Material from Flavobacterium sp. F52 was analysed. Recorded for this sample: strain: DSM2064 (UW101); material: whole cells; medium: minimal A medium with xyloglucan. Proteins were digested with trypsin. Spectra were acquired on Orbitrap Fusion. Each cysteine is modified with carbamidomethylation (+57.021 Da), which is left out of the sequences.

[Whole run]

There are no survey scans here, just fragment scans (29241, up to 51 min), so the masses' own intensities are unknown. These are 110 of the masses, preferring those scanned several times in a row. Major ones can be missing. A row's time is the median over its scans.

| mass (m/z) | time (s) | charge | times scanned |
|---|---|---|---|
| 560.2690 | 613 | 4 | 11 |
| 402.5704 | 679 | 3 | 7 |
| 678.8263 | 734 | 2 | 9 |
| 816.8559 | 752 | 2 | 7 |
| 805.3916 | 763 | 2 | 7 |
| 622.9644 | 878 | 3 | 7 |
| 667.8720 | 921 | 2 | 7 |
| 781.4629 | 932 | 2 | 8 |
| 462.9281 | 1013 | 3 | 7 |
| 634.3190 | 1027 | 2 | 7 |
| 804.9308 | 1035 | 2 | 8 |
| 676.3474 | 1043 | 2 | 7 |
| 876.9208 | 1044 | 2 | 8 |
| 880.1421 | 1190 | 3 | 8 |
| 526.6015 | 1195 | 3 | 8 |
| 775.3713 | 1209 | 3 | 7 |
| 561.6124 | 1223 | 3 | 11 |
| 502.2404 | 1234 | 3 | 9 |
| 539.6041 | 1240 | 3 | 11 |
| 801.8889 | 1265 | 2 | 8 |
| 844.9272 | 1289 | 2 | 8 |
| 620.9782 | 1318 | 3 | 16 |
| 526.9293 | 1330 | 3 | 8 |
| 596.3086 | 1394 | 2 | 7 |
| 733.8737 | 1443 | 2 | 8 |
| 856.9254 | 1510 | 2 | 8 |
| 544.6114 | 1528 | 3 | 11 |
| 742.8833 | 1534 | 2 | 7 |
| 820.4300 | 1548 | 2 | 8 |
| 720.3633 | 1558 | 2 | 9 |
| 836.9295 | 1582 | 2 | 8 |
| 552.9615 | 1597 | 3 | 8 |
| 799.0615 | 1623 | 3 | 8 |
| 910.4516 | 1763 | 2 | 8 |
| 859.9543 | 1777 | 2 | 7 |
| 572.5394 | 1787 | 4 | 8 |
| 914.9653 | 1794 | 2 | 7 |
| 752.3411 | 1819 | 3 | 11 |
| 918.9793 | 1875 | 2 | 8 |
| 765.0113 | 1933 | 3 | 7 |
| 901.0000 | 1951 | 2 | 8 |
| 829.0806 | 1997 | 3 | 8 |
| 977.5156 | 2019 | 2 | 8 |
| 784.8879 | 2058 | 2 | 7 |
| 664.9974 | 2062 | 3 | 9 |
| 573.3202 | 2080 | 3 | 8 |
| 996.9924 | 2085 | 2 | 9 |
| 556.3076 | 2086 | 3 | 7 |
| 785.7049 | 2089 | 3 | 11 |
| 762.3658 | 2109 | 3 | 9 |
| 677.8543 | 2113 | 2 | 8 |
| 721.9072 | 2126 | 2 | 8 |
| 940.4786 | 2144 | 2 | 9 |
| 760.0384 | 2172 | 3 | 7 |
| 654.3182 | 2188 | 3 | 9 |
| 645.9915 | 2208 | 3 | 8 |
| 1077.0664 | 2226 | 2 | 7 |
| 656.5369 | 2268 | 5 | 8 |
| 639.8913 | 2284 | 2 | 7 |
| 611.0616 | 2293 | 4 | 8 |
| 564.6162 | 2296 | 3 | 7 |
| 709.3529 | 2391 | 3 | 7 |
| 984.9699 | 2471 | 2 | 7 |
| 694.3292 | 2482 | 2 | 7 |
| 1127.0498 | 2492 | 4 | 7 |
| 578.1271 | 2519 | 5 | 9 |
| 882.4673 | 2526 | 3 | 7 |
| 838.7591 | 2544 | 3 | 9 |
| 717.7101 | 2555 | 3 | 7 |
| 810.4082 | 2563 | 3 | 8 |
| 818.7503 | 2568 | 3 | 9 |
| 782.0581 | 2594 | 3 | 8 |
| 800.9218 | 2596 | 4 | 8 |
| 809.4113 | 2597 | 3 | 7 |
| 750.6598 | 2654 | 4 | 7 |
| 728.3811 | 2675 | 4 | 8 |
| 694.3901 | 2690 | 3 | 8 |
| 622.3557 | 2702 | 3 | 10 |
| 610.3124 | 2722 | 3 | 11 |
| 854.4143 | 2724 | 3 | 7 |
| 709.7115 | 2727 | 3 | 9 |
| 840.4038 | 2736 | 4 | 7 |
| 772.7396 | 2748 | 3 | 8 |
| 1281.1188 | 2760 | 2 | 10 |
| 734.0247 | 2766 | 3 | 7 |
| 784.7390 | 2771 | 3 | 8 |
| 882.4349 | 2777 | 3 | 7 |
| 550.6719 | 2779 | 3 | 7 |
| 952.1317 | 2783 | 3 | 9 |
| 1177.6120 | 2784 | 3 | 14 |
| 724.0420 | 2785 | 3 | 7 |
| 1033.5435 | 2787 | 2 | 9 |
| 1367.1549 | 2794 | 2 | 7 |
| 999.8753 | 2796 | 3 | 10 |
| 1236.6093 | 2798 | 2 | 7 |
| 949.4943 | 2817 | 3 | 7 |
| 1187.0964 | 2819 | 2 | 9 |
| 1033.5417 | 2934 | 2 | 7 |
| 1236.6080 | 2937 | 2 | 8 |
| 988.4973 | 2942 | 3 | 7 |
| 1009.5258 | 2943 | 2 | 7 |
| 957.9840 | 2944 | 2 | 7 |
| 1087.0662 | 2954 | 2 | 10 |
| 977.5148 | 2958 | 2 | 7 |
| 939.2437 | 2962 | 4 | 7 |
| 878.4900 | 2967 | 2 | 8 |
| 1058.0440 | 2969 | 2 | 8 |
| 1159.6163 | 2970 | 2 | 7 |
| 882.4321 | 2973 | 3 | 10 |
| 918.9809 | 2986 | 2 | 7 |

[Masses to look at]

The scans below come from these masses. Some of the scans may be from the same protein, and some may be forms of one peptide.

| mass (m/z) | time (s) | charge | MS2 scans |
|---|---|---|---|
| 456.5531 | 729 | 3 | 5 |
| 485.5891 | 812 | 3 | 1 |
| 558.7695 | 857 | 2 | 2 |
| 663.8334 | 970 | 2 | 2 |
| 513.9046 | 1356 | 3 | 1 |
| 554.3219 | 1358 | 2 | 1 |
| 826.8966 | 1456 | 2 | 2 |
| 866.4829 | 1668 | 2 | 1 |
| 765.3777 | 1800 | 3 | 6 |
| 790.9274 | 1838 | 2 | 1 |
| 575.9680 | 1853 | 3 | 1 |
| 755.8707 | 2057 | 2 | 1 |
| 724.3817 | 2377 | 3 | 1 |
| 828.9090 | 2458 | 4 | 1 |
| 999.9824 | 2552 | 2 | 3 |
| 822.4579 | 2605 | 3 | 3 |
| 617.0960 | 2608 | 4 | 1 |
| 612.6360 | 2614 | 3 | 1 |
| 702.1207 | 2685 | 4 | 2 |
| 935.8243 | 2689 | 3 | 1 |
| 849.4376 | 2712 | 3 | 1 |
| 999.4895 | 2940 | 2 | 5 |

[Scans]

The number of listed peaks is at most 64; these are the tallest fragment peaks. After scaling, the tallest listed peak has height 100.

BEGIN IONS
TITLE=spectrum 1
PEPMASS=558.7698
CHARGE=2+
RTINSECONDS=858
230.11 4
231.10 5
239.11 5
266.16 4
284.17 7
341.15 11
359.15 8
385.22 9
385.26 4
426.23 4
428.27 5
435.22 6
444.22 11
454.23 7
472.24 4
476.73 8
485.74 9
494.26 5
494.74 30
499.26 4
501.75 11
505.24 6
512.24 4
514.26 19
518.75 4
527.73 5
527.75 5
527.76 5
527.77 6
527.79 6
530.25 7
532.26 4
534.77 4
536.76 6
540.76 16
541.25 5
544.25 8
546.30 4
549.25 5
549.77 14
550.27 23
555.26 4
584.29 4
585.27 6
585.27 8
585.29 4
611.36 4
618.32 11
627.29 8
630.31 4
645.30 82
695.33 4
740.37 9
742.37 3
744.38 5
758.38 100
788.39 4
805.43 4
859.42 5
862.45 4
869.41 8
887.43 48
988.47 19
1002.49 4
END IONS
Fragment assignments: y2 at 284.17 | y3 at 385.22 | y4 at 514.26 | y5 at 645.30 | y6 at 758.38 | y7 at 887.43 | y7^2 at 444.22 | y8 at 988.47 | y8^2 at 494.74 | y9^2 at 530.25 | b3 at 230.11 | b4 at 359.15 | b5 at 472.24 | y2-H2O at 266.16 | y5-H2O at 627.29 | y6-H2O at 740.37 | y7-H2O at 869.41 | y7-H2O^2 at 435.22 | y8-H2O^2 at 485.74 | b4-H2O at 341.15 | b5-H2O at 454.23 | b6-H2O at 585.27 | parent-H2O^2 at 549.77 | int. TE at 231.10 | int. TH at 239.11
Match: GATELMETHK, 0.99

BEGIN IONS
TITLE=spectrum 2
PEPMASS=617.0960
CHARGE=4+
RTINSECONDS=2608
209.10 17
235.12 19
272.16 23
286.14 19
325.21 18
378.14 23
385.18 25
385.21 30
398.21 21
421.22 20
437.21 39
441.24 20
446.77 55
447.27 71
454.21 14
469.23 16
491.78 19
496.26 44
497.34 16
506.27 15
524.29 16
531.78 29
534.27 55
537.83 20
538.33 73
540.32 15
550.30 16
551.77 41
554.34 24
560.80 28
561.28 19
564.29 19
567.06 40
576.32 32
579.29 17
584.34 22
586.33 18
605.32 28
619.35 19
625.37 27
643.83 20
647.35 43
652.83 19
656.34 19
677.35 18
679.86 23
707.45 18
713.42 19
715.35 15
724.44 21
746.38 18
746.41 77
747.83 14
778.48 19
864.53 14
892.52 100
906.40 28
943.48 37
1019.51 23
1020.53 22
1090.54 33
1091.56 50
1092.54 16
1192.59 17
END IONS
Fragment assignments: y5 at 625.37 | y6 at 724.44 | y8 at 892.52 | y8^2 at 446.77 | b4 at 385.21 | b7 at 713.42 | b9 at 943.48 | b10 at 1090.54 | b12^2 at 652.83 | b12-H2O^2 at 643.83 | b13-NH3^2 at 679.86 | int. AVEH at 437.21 | int. PAVEH at 534.27 | int. PAVEHL at 647.35
Match: ALAEVTKDDFLTAVVPAVEHLVK, 0.90

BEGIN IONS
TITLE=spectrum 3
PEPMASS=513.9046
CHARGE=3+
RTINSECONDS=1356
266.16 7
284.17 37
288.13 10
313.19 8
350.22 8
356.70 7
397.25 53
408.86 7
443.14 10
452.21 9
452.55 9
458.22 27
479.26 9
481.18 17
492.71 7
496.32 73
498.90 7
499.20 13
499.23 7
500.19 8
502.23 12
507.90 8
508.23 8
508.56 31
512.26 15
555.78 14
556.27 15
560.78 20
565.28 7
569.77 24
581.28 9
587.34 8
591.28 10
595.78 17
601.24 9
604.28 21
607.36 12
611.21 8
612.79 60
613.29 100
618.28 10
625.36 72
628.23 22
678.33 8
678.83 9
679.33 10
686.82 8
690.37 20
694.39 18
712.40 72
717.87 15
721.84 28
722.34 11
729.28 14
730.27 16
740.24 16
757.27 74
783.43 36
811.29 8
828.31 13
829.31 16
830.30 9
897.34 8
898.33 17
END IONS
Fragment assignments: none made
Match: unknown

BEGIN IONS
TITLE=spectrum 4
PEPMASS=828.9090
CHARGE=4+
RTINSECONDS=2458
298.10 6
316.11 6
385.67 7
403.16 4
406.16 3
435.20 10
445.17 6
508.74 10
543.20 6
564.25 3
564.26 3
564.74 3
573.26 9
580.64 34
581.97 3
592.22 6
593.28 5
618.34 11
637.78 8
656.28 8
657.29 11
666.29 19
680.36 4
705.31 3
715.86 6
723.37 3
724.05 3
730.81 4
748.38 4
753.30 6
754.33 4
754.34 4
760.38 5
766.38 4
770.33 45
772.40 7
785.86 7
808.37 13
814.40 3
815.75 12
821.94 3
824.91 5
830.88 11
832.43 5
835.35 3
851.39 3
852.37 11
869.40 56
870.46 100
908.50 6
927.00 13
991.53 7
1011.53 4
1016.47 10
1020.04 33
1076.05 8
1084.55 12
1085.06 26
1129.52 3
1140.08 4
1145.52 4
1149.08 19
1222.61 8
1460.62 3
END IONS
Fragment assignments: y7 at 908.50 | y12^2 at 715.86 | y13^2 at 772.40 | y14^2 at 821.94 | y15^2 at 870.46 | y15^3 at 580.64 | y16^2 at 927.00 | y16^3 at 618.34 | y17^2 at 991.53 | y18^2 at 1020.04 | y18^3 at 680.36 | y19^2 at 1084.55 | y19^3 at 723.37 | y20^2 at 1149.08 | y20^3 at 766.38 | y21^2 at 1222.61 | b5 at 543.20 | b6 at 656.28 | b7 at 770.33 | b8 at 869.40 | b9 at 1016.47 | b10 at 1145.52 | b13 at 1460.62 | y18-NH3^2 at 1011.53 | y19-NH3^2 at 1076.05 | y20-H2O^2 at 1140.08 | b7-NH3 at 753.30 | b8-H2O at 851.39 | b8-NH3 at 852.37 | int. EEG-H2O at 298.10 | int. EEG at 316.11 | int. FEE at 406.16 | y19^2 isotope at 1085.06
Match: TPDDNLNVFEEGEIPVLHEGAQPHWELVK, 0.50; else PTDDNLNVFEEGEIPVLHEGAQPHWELVK, 0.45
The peaks leave doubt about the order of one residue pair.

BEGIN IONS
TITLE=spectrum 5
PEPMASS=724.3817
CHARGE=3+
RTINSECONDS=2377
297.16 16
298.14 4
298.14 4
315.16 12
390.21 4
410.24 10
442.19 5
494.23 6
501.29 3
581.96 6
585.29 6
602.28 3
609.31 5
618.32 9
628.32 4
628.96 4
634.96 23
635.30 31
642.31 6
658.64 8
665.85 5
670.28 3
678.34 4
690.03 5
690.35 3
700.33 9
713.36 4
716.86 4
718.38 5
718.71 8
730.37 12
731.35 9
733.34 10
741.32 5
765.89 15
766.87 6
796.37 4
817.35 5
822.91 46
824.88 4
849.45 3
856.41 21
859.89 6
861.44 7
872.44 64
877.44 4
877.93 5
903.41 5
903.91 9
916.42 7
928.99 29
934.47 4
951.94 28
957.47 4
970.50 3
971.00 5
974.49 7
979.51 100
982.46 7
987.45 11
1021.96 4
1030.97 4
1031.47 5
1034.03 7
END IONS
Fragment assignments: y5 at 618.32 | y6 at 733.34 | y7 at 861.44 | y10^2 at 609.31 | y11^2 at 665.85 | y12^2 at 730.37 | y13^2 at 765.89 | y14^2 at 822.91 | y15^2 at 872.44 | y16^2 at 928.99 | y17^2 at 979.51 | b3 at 315.16 | y17-H2O^2 at 970.50 | y17-NH3^2 at 971.00 | b3-H2O at 297.16 | b3-NH3 at 298.14 | b4-H2O at 410.24 | parent-H2O^3 at 718.38 | parent-NH3^3 at 718.71
Match: NVTIVNAELDQLKDLDNTR, 0.99

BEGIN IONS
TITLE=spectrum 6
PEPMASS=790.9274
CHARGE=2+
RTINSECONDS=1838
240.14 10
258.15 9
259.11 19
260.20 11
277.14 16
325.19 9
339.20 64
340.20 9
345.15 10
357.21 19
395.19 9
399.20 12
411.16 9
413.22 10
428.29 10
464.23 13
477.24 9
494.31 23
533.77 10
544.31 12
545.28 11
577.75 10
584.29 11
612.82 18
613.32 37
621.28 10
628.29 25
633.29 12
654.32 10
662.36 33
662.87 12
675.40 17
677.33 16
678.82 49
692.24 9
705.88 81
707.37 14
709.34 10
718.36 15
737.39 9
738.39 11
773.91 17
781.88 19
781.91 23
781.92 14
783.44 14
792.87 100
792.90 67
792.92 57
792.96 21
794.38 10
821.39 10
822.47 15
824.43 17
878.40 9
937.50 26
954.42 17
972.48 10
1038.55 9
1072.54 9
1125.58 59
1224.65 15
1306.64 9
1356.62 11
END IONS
Fragment assignments: y6 at 675.40 | y7 at 822.47 | y8 at 937.50 | y9 at 1038.55 | y10 at 1125.58 | y11 at 1224.65 | y11^2 at 612.82 | y12^2 at 662.36 | y13^2 at 705.88 | b4 at 357.21 | b3-H2O at 240.14 | b4-H2O at 339.20 | parent-H2O^2 at 781.92
Match: GISVVSTDFKELGTK, 0.99

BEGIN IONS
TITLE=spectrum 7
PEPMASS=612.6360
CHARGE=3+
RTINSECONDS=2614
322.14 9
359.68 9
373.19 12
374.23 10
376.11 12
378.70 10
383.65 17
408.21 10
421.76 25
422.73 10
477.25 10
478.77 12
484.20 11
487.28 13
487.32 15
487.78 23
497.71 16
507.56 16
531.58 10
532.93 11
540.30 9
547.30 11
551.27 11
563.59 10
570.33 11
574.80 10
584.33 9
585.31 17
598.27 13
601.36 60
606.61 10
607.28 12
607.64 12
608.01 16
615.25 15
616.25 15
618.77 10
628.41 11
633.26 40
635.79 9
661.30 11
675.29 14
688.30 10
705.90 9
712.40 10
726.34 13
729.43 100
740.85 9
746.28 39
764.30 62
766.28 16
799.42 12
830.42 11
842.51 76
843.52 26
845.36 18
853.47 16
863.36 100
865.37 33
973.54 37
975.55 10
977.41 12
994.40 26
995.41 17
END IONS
Fragment assignments: y3 at 374.23 | y4 at 487.32 | y5 at 601.36 | y6 at 729.43 | y7 at 842.51 | y7^2 at 421.76 | y8 at 973.54 | y8^2 at 487.28 | b5 at 633.26 | b6 at 764.30 | b7 at 863.36 | b8 at 994.40 | b8^2 at 497.71 | b11^2 at 675.29 | y5-NH3 at 584.33 | y6-NH3 at 712.40 | y8-NH3^2 at 478.77 | b4-H2O at 484.20 | b5-H2O at 615.25 | b6-H2O at 746.28 | b7-H2O at 845.36
Match: EKDEMMVMLQNLINK, 0.99

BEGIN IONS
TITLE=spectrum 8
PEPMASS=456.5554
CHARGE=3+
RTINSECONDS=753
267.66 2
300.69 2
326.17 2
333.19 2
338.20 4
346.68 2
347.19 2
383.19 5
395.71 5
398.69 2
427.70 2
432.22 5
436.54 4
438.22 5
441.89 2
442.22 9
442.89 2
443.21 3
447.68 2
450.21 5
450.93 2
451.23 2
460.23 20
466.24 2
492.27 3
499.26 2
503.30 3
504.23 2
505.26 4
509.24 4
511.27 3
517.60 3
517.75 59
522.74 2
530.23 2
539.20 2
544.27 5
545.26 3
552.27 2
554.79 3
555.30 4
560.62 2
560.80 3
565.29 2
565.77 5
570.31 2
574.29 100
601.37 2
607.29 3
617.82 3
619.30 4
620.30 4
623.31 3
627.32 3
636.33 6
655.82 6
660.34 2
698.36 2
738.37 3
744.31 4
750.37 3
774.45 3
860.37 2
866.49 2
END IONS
Fragment assignments: y5^2 at 338.20 | y6^2 at 395.71 | y7^2 at 460.23 | y8^2 at 517.75 | y9^2 at 574.29 | y9^3 at 383.19 | y10^2 at 655.82 | y7-H2O^2 at 451.23 | y9-NH3^2 at 565.77
Match: GYLDEDRDTKR, 0.99

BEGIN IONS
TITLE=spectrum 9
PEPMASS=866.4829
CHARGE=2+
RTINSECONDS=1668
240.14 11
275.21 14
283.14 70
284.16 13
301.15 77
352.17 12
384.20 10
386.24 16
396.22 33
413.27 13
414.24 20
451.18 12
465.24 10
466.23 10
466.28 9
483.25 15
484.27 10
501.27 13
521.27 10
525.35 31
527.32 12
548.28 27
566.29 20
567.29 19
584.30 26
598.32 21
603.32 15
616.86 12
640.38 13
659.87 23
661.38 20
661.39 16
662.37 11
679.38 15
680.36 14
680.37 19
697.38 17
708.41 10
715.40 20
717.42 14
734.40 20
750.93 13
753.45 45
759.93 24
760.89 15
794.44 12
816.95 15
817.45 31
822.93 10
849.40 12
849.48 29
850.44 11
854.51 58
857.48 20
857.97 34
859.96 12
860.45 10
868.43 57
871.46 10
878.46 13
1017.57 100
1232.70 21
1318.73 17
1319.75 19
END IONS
Fragment assignments: y2 at 275.21 | y4 at 525.35 | y5 at 640.38 | y6 at 753.45 | y7 at 854.51 | y8 at 1017.57 | y11 at 1318.73 | y11^2 at 659.87 | y13^2 at 759.93 | y14^2 at 816.95 | b3 at 301.15 | b4 at 414.24 | b5 at 501.27 | b7 at 715.40 | b8 at 878.46 | y13-H2O^2 at 750.93 | b3-H2O at 283.14 | b4-H2O at 396.22 | b5-H2O at 483.25 | b6-H2O at 584.30 | b7-H2O at 697.38 | b8-H2O at 860.45 | a4 at 386.24 | parent-H2O^2 at 857.48 | parent-NH3^2 at 857.97 | int. STIY at 465.24 | y11 isotope at 1319.75
Match: VNSISTIYTLDIHKK, 0.99

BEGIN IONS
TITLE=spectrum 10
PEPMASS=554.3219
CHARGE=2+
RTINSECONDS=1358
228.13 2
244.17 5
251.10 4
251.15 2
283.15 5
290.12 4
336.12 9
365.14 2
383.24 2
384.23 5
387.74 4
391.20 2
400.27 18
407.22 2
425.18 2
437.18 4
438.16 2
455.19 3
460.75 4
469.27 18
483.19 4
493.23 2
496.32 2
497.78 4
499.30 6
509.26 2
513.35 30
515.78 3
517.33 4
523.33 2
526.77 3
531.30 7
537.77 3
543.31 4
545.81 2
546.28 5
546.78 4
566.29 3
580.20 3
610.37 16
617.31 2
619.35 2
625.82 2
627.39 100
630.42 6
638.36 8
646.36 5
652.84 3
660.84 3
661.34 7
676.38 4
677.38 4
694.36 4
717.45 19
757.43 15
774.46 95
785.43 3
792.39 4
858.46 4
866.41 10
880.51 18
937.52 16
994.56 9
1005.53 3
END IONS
Fragment assignments: y4 at 517.33 | y5 at 630.42 | y6 at 717.45 | y7 at 880.51 | y8 at 994.56 | y8^2 at 497.78 | b2 at 228.13 | b3 at 391.20 | parent-NH3^2 at 545.81
Match: LNYSLELKK, 0.90
Apparently also in the isolation window: GDYFNIRPK, charge 2, m/z 555.29; its peaks: y2 at 244.17 | b3 at 336.12 | y3 at 400.27 | b4 at 483.19 | y4 at 513.35 | y5 at 627.39 | y6 at 774.46 | b7 at 866.41 | y7 at 937.52

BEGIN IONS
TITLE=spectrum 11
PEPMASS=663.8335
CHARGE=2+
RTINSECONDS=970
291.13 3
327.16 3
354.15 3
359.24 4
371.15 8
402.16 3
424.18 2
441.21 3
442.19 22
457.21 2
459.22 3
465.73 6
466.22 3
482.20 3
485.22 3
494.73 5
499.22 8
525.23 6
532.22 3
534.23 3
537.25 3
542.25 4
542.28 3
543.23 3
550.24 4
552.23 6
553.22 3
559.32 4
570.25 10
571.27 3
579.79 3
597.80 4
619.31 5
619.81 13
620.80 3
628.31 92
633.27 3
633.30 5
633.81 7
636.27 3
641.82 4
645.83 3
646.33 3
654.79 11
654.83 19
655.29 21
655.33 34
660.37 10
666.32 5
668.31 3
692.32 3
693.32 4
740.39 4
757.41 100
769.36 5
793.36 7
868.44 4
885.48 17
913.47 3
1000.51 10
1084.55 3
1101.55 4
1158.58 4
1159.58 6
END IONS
Fragment assignments: y3 at 359.24 | y5 at 559.32 | y6 at 660.37 | y7 at 757.41 | y8 at 885.48 | y9 at 1000.51 | y10 at 1101.55 | y11 at 1158.58 | y11^2 at 579.79 | y12^2 at 628.31 | b4 at 327.16 | b5 at 442.19 | b6 at 570.25 | y7-NH3 at 740.39 | y8-NH3 at 868.44 | y10-H2O^2 at 542.28 | y12-H2O^2 at 619.31 | y12-NH3^2 at 619.81 | b5-H2O at 424.18 | b6-H2O at 552.23 | b6-NH3 at 553.22 | a6 at 542.25 | parent-H2O^2 at 654.83 | parent-NH3^2 at 655.33 | int. PGTD at 371.15 | int. GTDQ at 402.16 | int. PGTDQ at 499.22
Match: APGTDQPTAEAIR, 0.99
Protein: Luciferase family oxidoreductase, group 1 (SAMN02927916_4429, A0ABY0M3F6, Flavobacterium anhuiense)

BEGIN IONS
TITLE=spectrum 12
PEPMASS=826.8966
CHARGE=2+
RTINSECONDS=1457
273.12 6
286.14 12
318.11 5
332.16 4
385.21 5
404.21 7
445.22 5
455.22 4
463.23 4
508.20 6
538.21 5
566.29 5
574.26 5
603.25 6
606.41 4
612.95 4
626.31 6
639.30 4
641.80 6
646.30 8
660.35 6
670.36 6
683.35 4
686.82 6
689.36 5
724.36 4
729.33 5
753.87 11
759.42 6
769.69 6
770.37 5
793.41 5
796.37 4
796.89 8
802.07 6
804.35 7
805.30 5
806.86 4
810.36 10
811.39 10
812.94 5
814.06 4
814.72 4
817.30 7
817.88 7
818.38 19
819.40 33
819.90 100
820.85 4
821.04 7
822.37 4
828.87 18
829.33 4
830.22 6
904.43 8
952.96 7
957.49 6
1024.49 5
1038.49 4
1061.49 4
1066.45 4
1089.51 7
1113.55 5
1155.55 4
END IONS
Fragment assignments: y5 at 566.29 | y7 at 724.36 | y11 at 1155.55 | b5 at 626.31 | parent-H2O^2 at 817.88 | parent-NH3^2 at 818.38
Match: FHVNQMTAGTFTGNK, 0.90
Protein: Luciferase family oxidoreductase, group 1 (SAMN02927916_4429, A0ABY0M3F6, Flavobacterium anhuiense)

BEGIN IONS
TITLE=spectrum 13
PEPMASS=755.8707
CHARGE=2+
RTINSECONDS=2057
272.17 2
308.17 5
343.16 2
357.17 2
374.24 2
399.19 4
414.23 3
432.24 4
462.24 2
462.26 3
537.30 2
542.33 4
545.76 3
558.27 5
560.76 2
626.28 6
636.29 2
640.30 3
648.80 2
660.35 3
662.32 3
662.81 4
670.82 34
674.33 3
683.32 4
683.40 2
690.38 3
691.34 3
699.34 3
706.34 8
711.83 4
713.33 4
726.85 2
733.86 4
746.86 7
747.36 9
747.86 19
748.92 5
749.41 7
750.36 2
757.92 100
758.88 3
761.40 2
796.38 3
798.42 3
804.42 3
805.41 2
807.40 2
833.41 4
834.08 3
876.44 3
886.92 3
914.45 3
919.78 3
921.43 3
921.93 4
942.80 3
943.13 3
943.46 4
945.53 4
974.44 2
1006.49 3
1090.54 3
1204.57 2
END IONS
Fragment assignments: y4 at 462.26 | y6 at 690.38 | y7 at 804.42 | y9 at 1006.49 | b3 at 357.17 | b6 at 706.34 | parent-NH3^2 at 746.86 | parent-NH3^2 isotope at 747.36
Match: ELNFAMNEVTVSR as its M+1 isotope, 0.45
Protein: NAD kinase (ppnK, A0A1G5KQ55, Flavobacterium anhuiense), if the peptide is right

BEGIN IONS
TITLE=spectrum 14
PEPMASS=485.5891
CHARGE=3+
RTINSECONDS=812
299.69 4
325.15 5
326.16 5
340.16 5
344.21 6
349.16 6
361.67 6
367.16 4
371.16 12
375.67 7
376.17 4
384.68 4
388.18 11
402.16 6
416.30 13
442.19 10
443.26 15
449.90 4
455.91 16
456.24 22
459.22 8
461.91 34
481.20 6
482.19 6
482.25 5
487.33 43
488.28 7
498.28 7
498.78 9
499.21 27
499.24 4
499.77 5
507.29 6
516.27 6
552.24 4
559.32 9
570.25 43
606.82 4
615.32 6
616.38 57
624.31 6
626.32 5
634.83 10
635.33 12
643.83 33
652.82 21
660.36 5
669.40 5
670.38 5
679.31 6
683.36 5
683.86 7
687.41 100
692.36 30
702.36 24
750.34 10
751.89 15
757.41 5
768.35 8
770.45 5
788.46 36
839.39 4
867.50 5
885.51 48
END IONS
Compared with scan 11, the neutral mass is about 128.09 Da heavier. Shared peaks include that scan's b5 and b6. Shifted by that mass, divided by the ion's charge: scan 11's y3 to 487.33 (y4 here), y5 to 687.41 (y6 here), y6 to 788.46 (y7 here), y7 to 885.51 (y8 here), y11^2 to 643.83 (y12^2 here).
Fragment assignments: y3 at 416.30 | y4 at 487.33 | y5 at 616.38 | y6 at 687.41 | y6^2 at 344.21 | y7 at 788.46 | y8 at 885.51 | y8^2 at 443.26 | y9^2 at 507.29 | y11^2 at 615.32 | y12^2 at 643.83 | y13^2 at 692.36 | y13^3 at 461.91 | b5 at 442.19 | b6 at 570.25 | b8 at 768.35 | b9 at 839.39 | y5-H2O^2 at 299.69 | y6-H2O at 669.40 | y6-NH3 at 670.38 | y7-H2O at 770.45 | y8-H2O at 867.50 | y9-H2O^2 at 498.28 | y9-NH3^2 at 498.78 | y11-NH3^2 at 606.82 | y12-H2O^2 at 634.83 | y12-NH3^2 at 635.33 | y13-H2O^2 at 683.36 | b6-H2O at 552.24 | b8-H2O at 750.34 | int. PGTD at 371.16 | int. GTDQ at 402.16 | int. PGTDQ at 499.21 | y13-H2O^2 isotope at 683.86
Match: APGTDQPTAEAIRK, 0.99
Protein: Luciferase family oxidoreductase, group 1 (SAMN02927916_4429, A0ABY0M3F6, Flavobacterium anhuiense)

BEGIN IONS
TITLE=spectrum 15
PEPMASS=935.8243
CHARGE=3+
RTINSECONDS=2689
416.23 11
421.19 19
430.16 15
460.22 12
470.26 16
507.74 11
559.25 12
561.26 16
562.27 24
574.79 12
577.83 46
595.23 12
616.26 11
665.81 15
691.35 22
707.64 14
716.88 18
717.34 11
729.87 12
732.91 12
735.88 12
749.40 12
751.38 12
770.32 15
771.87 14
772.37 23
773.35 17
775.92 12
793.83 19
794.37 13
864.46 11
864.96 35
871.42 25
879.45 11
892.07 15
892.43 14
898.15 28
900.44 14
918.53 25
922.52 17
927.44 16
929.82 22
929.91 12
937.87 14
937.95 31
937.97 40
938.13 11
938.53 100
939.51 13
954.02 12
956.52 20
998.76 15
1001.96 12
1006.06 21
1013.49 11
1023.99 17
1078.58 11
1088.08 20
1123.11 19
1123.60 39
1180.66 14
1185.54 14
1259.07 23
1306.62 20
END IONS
Fragment assignments: y9 at 918.53 | y11^2 at 577.83 | y16^2 at 864.46 | y18^2 at 956.52 | y19^2 at 1006.06 | y21^2 at 1123.11 | b6 at 561.26 | y20-H2O^2 at 1078.58 | parent-H2O^3 at 929.82
Match: GGDFAIAYVIAHEIGHHVQTLLGTSAK, 0.60

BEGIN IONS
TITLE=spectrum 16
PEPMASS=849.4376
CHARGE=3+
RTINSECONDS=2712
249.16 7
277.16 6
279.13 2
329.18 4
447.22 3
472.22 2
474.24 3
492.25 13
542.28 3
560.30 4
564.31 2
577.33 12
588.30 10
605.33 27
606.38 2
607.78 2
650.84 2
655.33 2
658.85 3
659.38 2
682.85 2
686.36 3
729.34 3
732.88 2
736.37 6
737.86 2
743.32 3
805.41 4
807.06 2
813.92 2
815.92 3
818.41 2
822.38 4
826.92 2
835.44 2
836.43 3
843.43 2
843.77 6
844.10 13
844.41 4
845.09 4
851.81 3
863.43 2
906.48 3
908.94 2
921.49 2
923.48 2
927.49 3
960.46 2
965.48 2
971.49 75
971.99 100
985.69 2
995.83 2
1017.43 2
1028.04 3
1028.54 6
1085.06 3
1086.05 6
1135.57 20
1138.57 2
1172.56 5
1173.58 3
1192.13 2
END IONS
Fragment assignments: y4 at 564.31 | y6 at 736.37 | y9^2 at 542.28 | y12^2 at 737.86 | y13^2 at 815.92 | y16^2 at 971.49 | y17^2 at 1028.04 | y18^2 at 1085.06 | y19^2 at 1135.57 | y20^2 at 1192.13 | b2 at 277.16 | b4 at 492.25 | b5 at 605.33 | b11^2 at 658.85 | b13^2 at 813.92 | y12-NH3^2 at 729.34 | b5-NH3 at 588.30 | b13-NH3^2 at 805.41 | a2 at 249.16 | a5 at 577.33 | parent-H2O^3 at 843.43 | parent-NH3^3 at 843.77 | int. ITN at 329.18 | parent-NH3^3 isotope at 844.10 | y16^2 isotope at 971.99 | y17^2 isotope at 1028.54
Match: YITNIPVDRPFFYAIGDFLER, 0.99

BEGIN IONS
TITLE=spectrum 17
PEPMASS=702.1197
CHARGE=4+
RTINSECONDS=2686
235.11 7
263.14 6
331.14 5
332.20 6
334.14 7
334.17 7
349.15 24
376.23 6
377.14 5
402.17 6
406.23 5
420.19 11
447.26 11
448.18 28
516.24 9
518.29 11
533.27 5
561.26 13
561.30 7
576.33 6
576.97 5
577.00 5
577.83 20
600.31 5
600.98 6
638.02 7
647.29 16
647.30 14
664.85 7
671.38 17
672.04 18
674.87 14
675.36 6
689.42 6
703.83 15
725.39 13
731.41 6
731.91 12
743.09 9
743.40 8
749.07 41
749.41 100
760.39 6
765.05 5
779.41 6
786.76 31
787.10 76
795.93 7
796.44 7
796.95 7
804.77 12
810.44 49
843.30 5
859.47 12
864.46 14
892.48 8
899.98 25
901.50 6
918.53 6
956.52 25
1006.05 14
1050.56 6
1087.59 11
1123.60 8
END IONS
Fragment assignments: y4 at 406.23 | y6 at 576.33 | y7 at 689.42 | y9 at 918.53 | y11^2 at 577.83 | y13^2 at 674.87 | y14^2 at 731.41 | y15^2 at 795.93 | y16^2 at 864.46 | y17^2 at 899.98 | y17^3 at 600.31 | y18^2 at 956.52 | y18^3 at 638.02 | y19^2 at 1006.05 | y20^2 at 1087.59 | y20^3 at 725.39 | y21^3 at 749.07 | y22^3 at 786.76 | y23^3 at 810.44 | y24^3 at 859.47 | b4 at 377.14 | b5 at 448.18 | b6 at 561.26 | y9-NH3 at 901.50 | a4 at 349.15 | int. AY at 235.11 | int. DFA at 334.14 | int. AYV at 334.17 | int. IAYV at 447.26 | y21^3 isotope at 749.41 | y22^3 isotope at 787.10 | y15^2 isotope at 796.44
Match: GGDFAIAYVIAHEIGHHVQTLLGTSAK, 0.99

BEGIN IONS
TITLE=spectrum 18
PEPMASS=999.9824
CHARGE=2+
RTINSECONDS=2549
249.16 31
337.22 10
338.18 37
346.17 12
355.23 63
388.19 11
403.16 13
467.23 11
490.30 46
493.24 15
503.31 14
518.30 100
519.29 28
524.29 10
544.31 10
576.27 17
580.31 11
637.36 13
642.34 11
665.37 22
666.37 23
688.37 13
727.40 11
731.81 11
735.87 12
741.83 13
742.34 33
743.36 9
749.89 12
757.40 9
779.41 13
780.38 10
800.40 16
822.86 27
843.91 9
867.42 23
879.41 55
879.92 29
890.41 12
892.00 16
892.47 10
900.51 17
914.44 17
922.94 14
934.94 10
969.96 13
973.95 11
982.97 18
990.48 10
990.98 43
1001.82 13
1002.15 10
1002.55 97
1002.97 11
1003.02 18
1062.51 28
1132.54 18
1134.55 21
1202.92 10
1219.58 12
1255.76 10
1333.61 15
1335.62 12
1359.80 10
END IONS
Fragment assignments: y2 at 338.18 | y3 at 467.23 | y4 at 580.31 | y5 at 743.36 | y7 at 914.44 | y9 at 1132.54 | y10 at 1219.58 | y11 at 1333.61 | b3 at 355.23 | b4 at 518.30 | b5 at 665.37 | b6 at 779.41 | b3-H2O at 337.22 | a4 at 490.30 | parent-H2O^2 at 990.48 | parent-NH3^2 at 990.98 | b5 isotope at 666.37
Match: IQIYFNSAFGNYIEYR as its M+1 isotope, 0.65; else IQIYFN(deam)SAFGNYIEYR, 0.15
The extra dalton could be deamidation or an isotope peak.

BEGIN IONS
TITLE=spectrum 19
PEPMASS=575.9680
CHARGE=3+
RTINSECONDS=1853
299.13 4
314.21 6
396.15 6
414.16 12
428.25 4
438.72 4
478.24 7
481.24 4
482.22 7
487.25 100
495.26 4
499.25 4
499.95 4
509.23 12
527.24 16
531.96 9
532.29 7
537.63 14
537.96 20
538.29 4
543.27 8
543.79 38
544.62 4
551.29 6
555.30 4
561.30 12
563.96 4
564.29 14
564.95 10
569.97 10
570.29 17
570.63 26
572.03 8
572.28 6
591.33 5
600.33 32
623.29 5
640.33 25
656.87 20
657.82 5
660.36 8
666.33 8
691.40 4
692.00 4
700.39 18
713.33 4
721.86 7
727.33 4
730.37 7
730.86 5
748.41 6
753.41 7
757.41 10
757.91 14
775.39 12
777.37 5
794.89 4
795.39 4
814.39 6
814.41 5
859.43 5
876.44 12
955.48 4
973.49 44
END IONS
Fragment assignments: y4 at 561.30 | y5 at 660.36 | y6 at 775.39 | y7 at 876.44 | y7^2 at 438.72 | y8 at 973.49 | y8^2 at 487.25 | y9^2 at 543.79 | y10^2 at 600.33 | y11^2 at 656.87 | y12^2 at 700.39 | y13^2 at 757.41 | y14^3 at 537.63 | b4 at 414.16 | b5 at 527.24 | b6 at 640.33 | b7 at 753.41 | y8-H2O at 955.48 | y8-H2O^2 at 478.24 | y10-H2O^2 at 591.33 | y13-H2O^2 at 748.41 | b4-H2O at 396.15 | b5-H2O at 509.23 | b6-NH3 at 623.29 | a3 at 299.13 | a5 at 499.25 | parent-H2O^3 at 569.97 | parent-NH3^3 at 570.29 | int. SLL at 314.21 | int. NSLL at 428.25 | y14^3 isotope at 537.96 | parent-NH3^3 isotope at 570.63 | y13^2 isotope at 757.91
Match: DPNSLLIPTDVEKER, 0.99

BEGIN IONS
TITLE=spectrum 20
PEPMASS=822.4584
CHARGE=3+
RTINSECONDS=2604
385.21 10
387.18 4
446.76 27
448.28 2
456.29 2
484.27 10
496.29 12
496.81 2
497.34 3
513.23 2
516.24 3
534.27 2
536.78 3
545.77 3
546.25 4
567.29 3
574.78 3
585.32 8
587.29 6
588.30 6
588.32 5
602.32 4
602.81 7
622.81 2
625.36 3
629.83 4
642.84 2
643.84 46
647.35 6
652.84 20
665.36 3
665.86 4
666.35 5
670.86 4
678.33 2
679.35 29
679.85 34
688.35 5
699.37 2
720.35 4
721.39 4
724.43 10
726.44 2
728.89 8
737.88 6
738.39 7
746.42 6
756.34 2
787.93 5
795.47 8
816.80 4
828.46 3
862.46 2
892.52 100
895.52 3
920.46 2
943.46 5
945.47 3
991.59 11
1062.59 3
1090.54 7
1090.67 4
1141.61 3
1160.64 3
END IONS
Same neutral mass as scan 2, in a different charge state and at about the same time. Recurring here: that scan's b4, b9, b10, b12^2, y5, y6, y8 and y8^2.
Fragment assignments: y5 at 625.36 | y6 at 724.43 | y7 at 795.47 | y8 at 892.52 | y8^2 at 446.76 | y9 at 991.59 | y9^2 at 496.29 | y10 at 1090.67 | b4 at 385.21 | b5 at 484.27 | b6 at 585.32 | b8 at 828.46 | b9 at 943.46 | b10 at 1090.54 | b10^2 at 545.77 | b11^2 at 602.32 | b12^2 at 652.84 | b13^2 at 688.35 | b14^2 at 737.88 | b10-H2O^2 at 536.78 | b12-H2O^2 at 643.84 | b13-H2O^2 at 679.35 | b13-NH3^2 at 679.85 | b14-H2O^2 at 728.89 | b17-H2O^2 at 862.46 | parent-NH3^3 at 816.80 | int. PAVEH at 534.27 | int. PAVEHL at 647.35
Match: ALAEVTKDDFLTAVVPAVEHLVK, 0.99

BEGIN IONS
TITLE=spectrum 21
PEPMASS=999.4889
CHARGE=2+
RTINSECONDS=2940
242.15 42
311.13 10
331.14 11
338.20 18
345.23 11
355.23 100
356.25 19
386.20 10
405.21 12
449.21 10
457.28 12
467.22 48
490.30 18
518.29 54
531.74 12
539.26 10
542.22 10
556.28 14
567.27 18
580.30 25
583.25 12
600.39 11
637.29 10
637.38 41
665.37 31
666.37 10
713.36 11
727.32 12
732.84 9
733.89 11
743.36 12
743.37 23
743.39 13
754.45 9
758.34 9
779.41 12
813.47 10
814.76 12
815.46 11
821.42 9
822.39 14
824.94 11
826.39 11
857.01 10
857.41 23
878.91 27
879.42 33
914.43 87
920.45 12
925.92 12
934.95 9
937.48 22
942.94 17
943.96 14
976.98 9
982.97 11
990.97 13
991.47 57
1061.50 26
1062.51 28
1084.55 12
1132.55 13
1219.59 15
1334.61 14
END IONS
Fragment assignments: y3 at 467.22 | y4 at 580.30 | y5 at 743.37 | y6 at 857.41 | y7 at 914.43 | y8 at 1061.50 | y9 at 1132.55 | y10 at 1219.59 | y13^2 at 822.39 | y14^2 at 878.91 | y15^2 at 942.94 | b2 at 242.15 | b3 at 355.23 | b4 at 518.29 | b5 at 665.37 | b6 at 779.41 | b8 at 937.48 | b9 at 1084.55 | y3-H2O at 449.21 | b3-NH3 at 338.20 | b8-NH3 at 920.45 | a4 at 490.30 | parent-NH3^2 at 990.97 | int. QIY at 405.21 | y14^2 isotope at 879.42 | y8 isotope at 1062.51
Match: IQIYFNSAFGNYIEYR, 0.99

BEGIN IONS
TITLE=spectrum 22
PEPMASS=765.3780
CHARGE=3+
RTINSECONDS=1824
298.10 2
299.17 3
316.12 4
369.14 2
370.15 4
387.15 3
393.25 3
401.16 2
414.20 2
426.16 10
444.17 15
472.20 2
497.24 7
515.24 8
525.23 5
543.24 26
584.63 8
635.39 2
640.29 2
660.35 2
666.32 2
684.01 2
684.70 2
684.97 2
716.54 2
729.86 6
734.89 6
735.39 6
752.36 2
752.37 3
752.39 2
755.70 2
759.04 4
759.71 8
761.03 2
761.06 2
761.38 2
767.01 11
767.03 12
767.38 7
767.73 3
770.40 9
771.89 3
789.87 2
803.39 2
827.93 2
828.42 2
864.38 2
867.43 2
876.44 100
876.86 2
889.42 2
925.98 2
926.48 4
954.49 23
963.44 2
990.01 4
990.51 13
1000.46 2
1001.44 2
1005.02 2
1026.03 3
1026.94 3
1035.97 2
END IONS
Fragment assignments: y3 at 393.25 | y13^2 at 734.89 | y14^2 at 770.40 | y16^2 at 876.44 | y17^2 at 925.98 | y18^2 at 954.49 | y19^2 at 990.01 | b3 at 316.12 | b4 at 387.15 | b5 at 444.17 | b6 at 543.24 | b7 at 640.29 | y16-H2O^2 at 867.43 | b3-H2O at 298.10 | b4-H2O at 369.14 | b5-H2O at 426.16 | b6-H2O at 525.23 | a6 at 515.24 | parent-NH3^3 at 759.71 | int. AAGV at 299.17 | y13^2 isotope at 735.39 | y17^2 isotope at 926.48
Match: EDAAGVPDAPSHFQHTAGLVFK, 0.90

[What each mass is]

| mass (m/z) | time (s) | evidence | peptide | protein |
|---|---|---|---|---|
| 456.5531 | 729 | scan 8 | GYLDEDRDTKR | - |
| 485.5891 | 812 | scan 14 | APGTDQPTAEAIRK | Luciferase family oxidoreductase, group 1 (A0ABY0M3F6) |
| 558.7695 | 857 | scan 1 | GATELMETHK | - |
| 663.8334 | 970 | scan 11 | APGTDQPTAEAIR | Luciferase family oxidoreductase, group 1 (A0ABY0M3F6) |
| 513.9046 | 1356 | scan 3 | no label | - |
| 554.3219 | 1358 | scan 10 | LNYSLELKK | - |
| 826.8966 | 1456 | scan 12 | FHVNQMTAGTFTGNK | Luciferase family oxidoreductase, group 1 (A0ABY0M3F6) |
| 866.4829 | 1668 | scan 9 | VNSISTIYTLDIHKK | - |
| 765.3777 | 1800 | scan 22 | EDAAGVPDAPSHFQHTAGLVFK | - |
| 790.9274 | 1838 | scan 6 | GISVVSTDFKELGTK | - |
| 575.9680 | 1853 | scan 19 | DPNSLLIPTDVEKER | - |
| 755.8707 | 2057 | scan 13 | ELNFAMNEVTVSR as its M+1 isotope (only a guess) | ppnK, if the peptide is right |
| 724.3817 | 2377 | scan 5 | NVTIVNAELDQLKDLDNTR | - |
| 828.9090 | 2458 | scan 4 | TPDDNLNVFEEGEIPVLHEGAQPHWELVK (uncertain) | - |
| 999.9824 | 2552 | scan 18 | IQIYFNSAFGNYIEYR as its M+1 isotope (uncertain) | - |
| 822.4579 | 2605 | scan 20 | ALAEVTKDDFLTAVVPAVEHLVK | - |
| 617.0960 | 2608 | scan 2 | ALAEVTKDDFLTAVVPAVEHLVK | - |
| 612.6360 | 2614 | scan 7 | EKDEMMVMLQNLINK | - |
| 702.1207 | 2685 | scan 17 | GGDFAIAYVIAHEIGHHVQTLLGTSAK | - |
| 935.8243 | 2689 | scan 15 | GGDFAIAYVIAHEIGHHVQTLLGTSAK (uncertain) | - |
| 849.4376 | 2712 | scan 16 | YITNIPVDRPFFYAIGDFLER | - |
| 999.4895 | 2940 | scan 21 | IQIYFNSAFGNYIEYR | - |

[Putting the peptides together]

- Scans 11, 12 and 14: 3 peptides of Luciferase family oxidoreductase, group 1 (SAMN02927916_4429, A0ABY0M3F6, Flavobacterium anhuiense). These scans cover residues 112-125 and 273-287 of its 334 residues.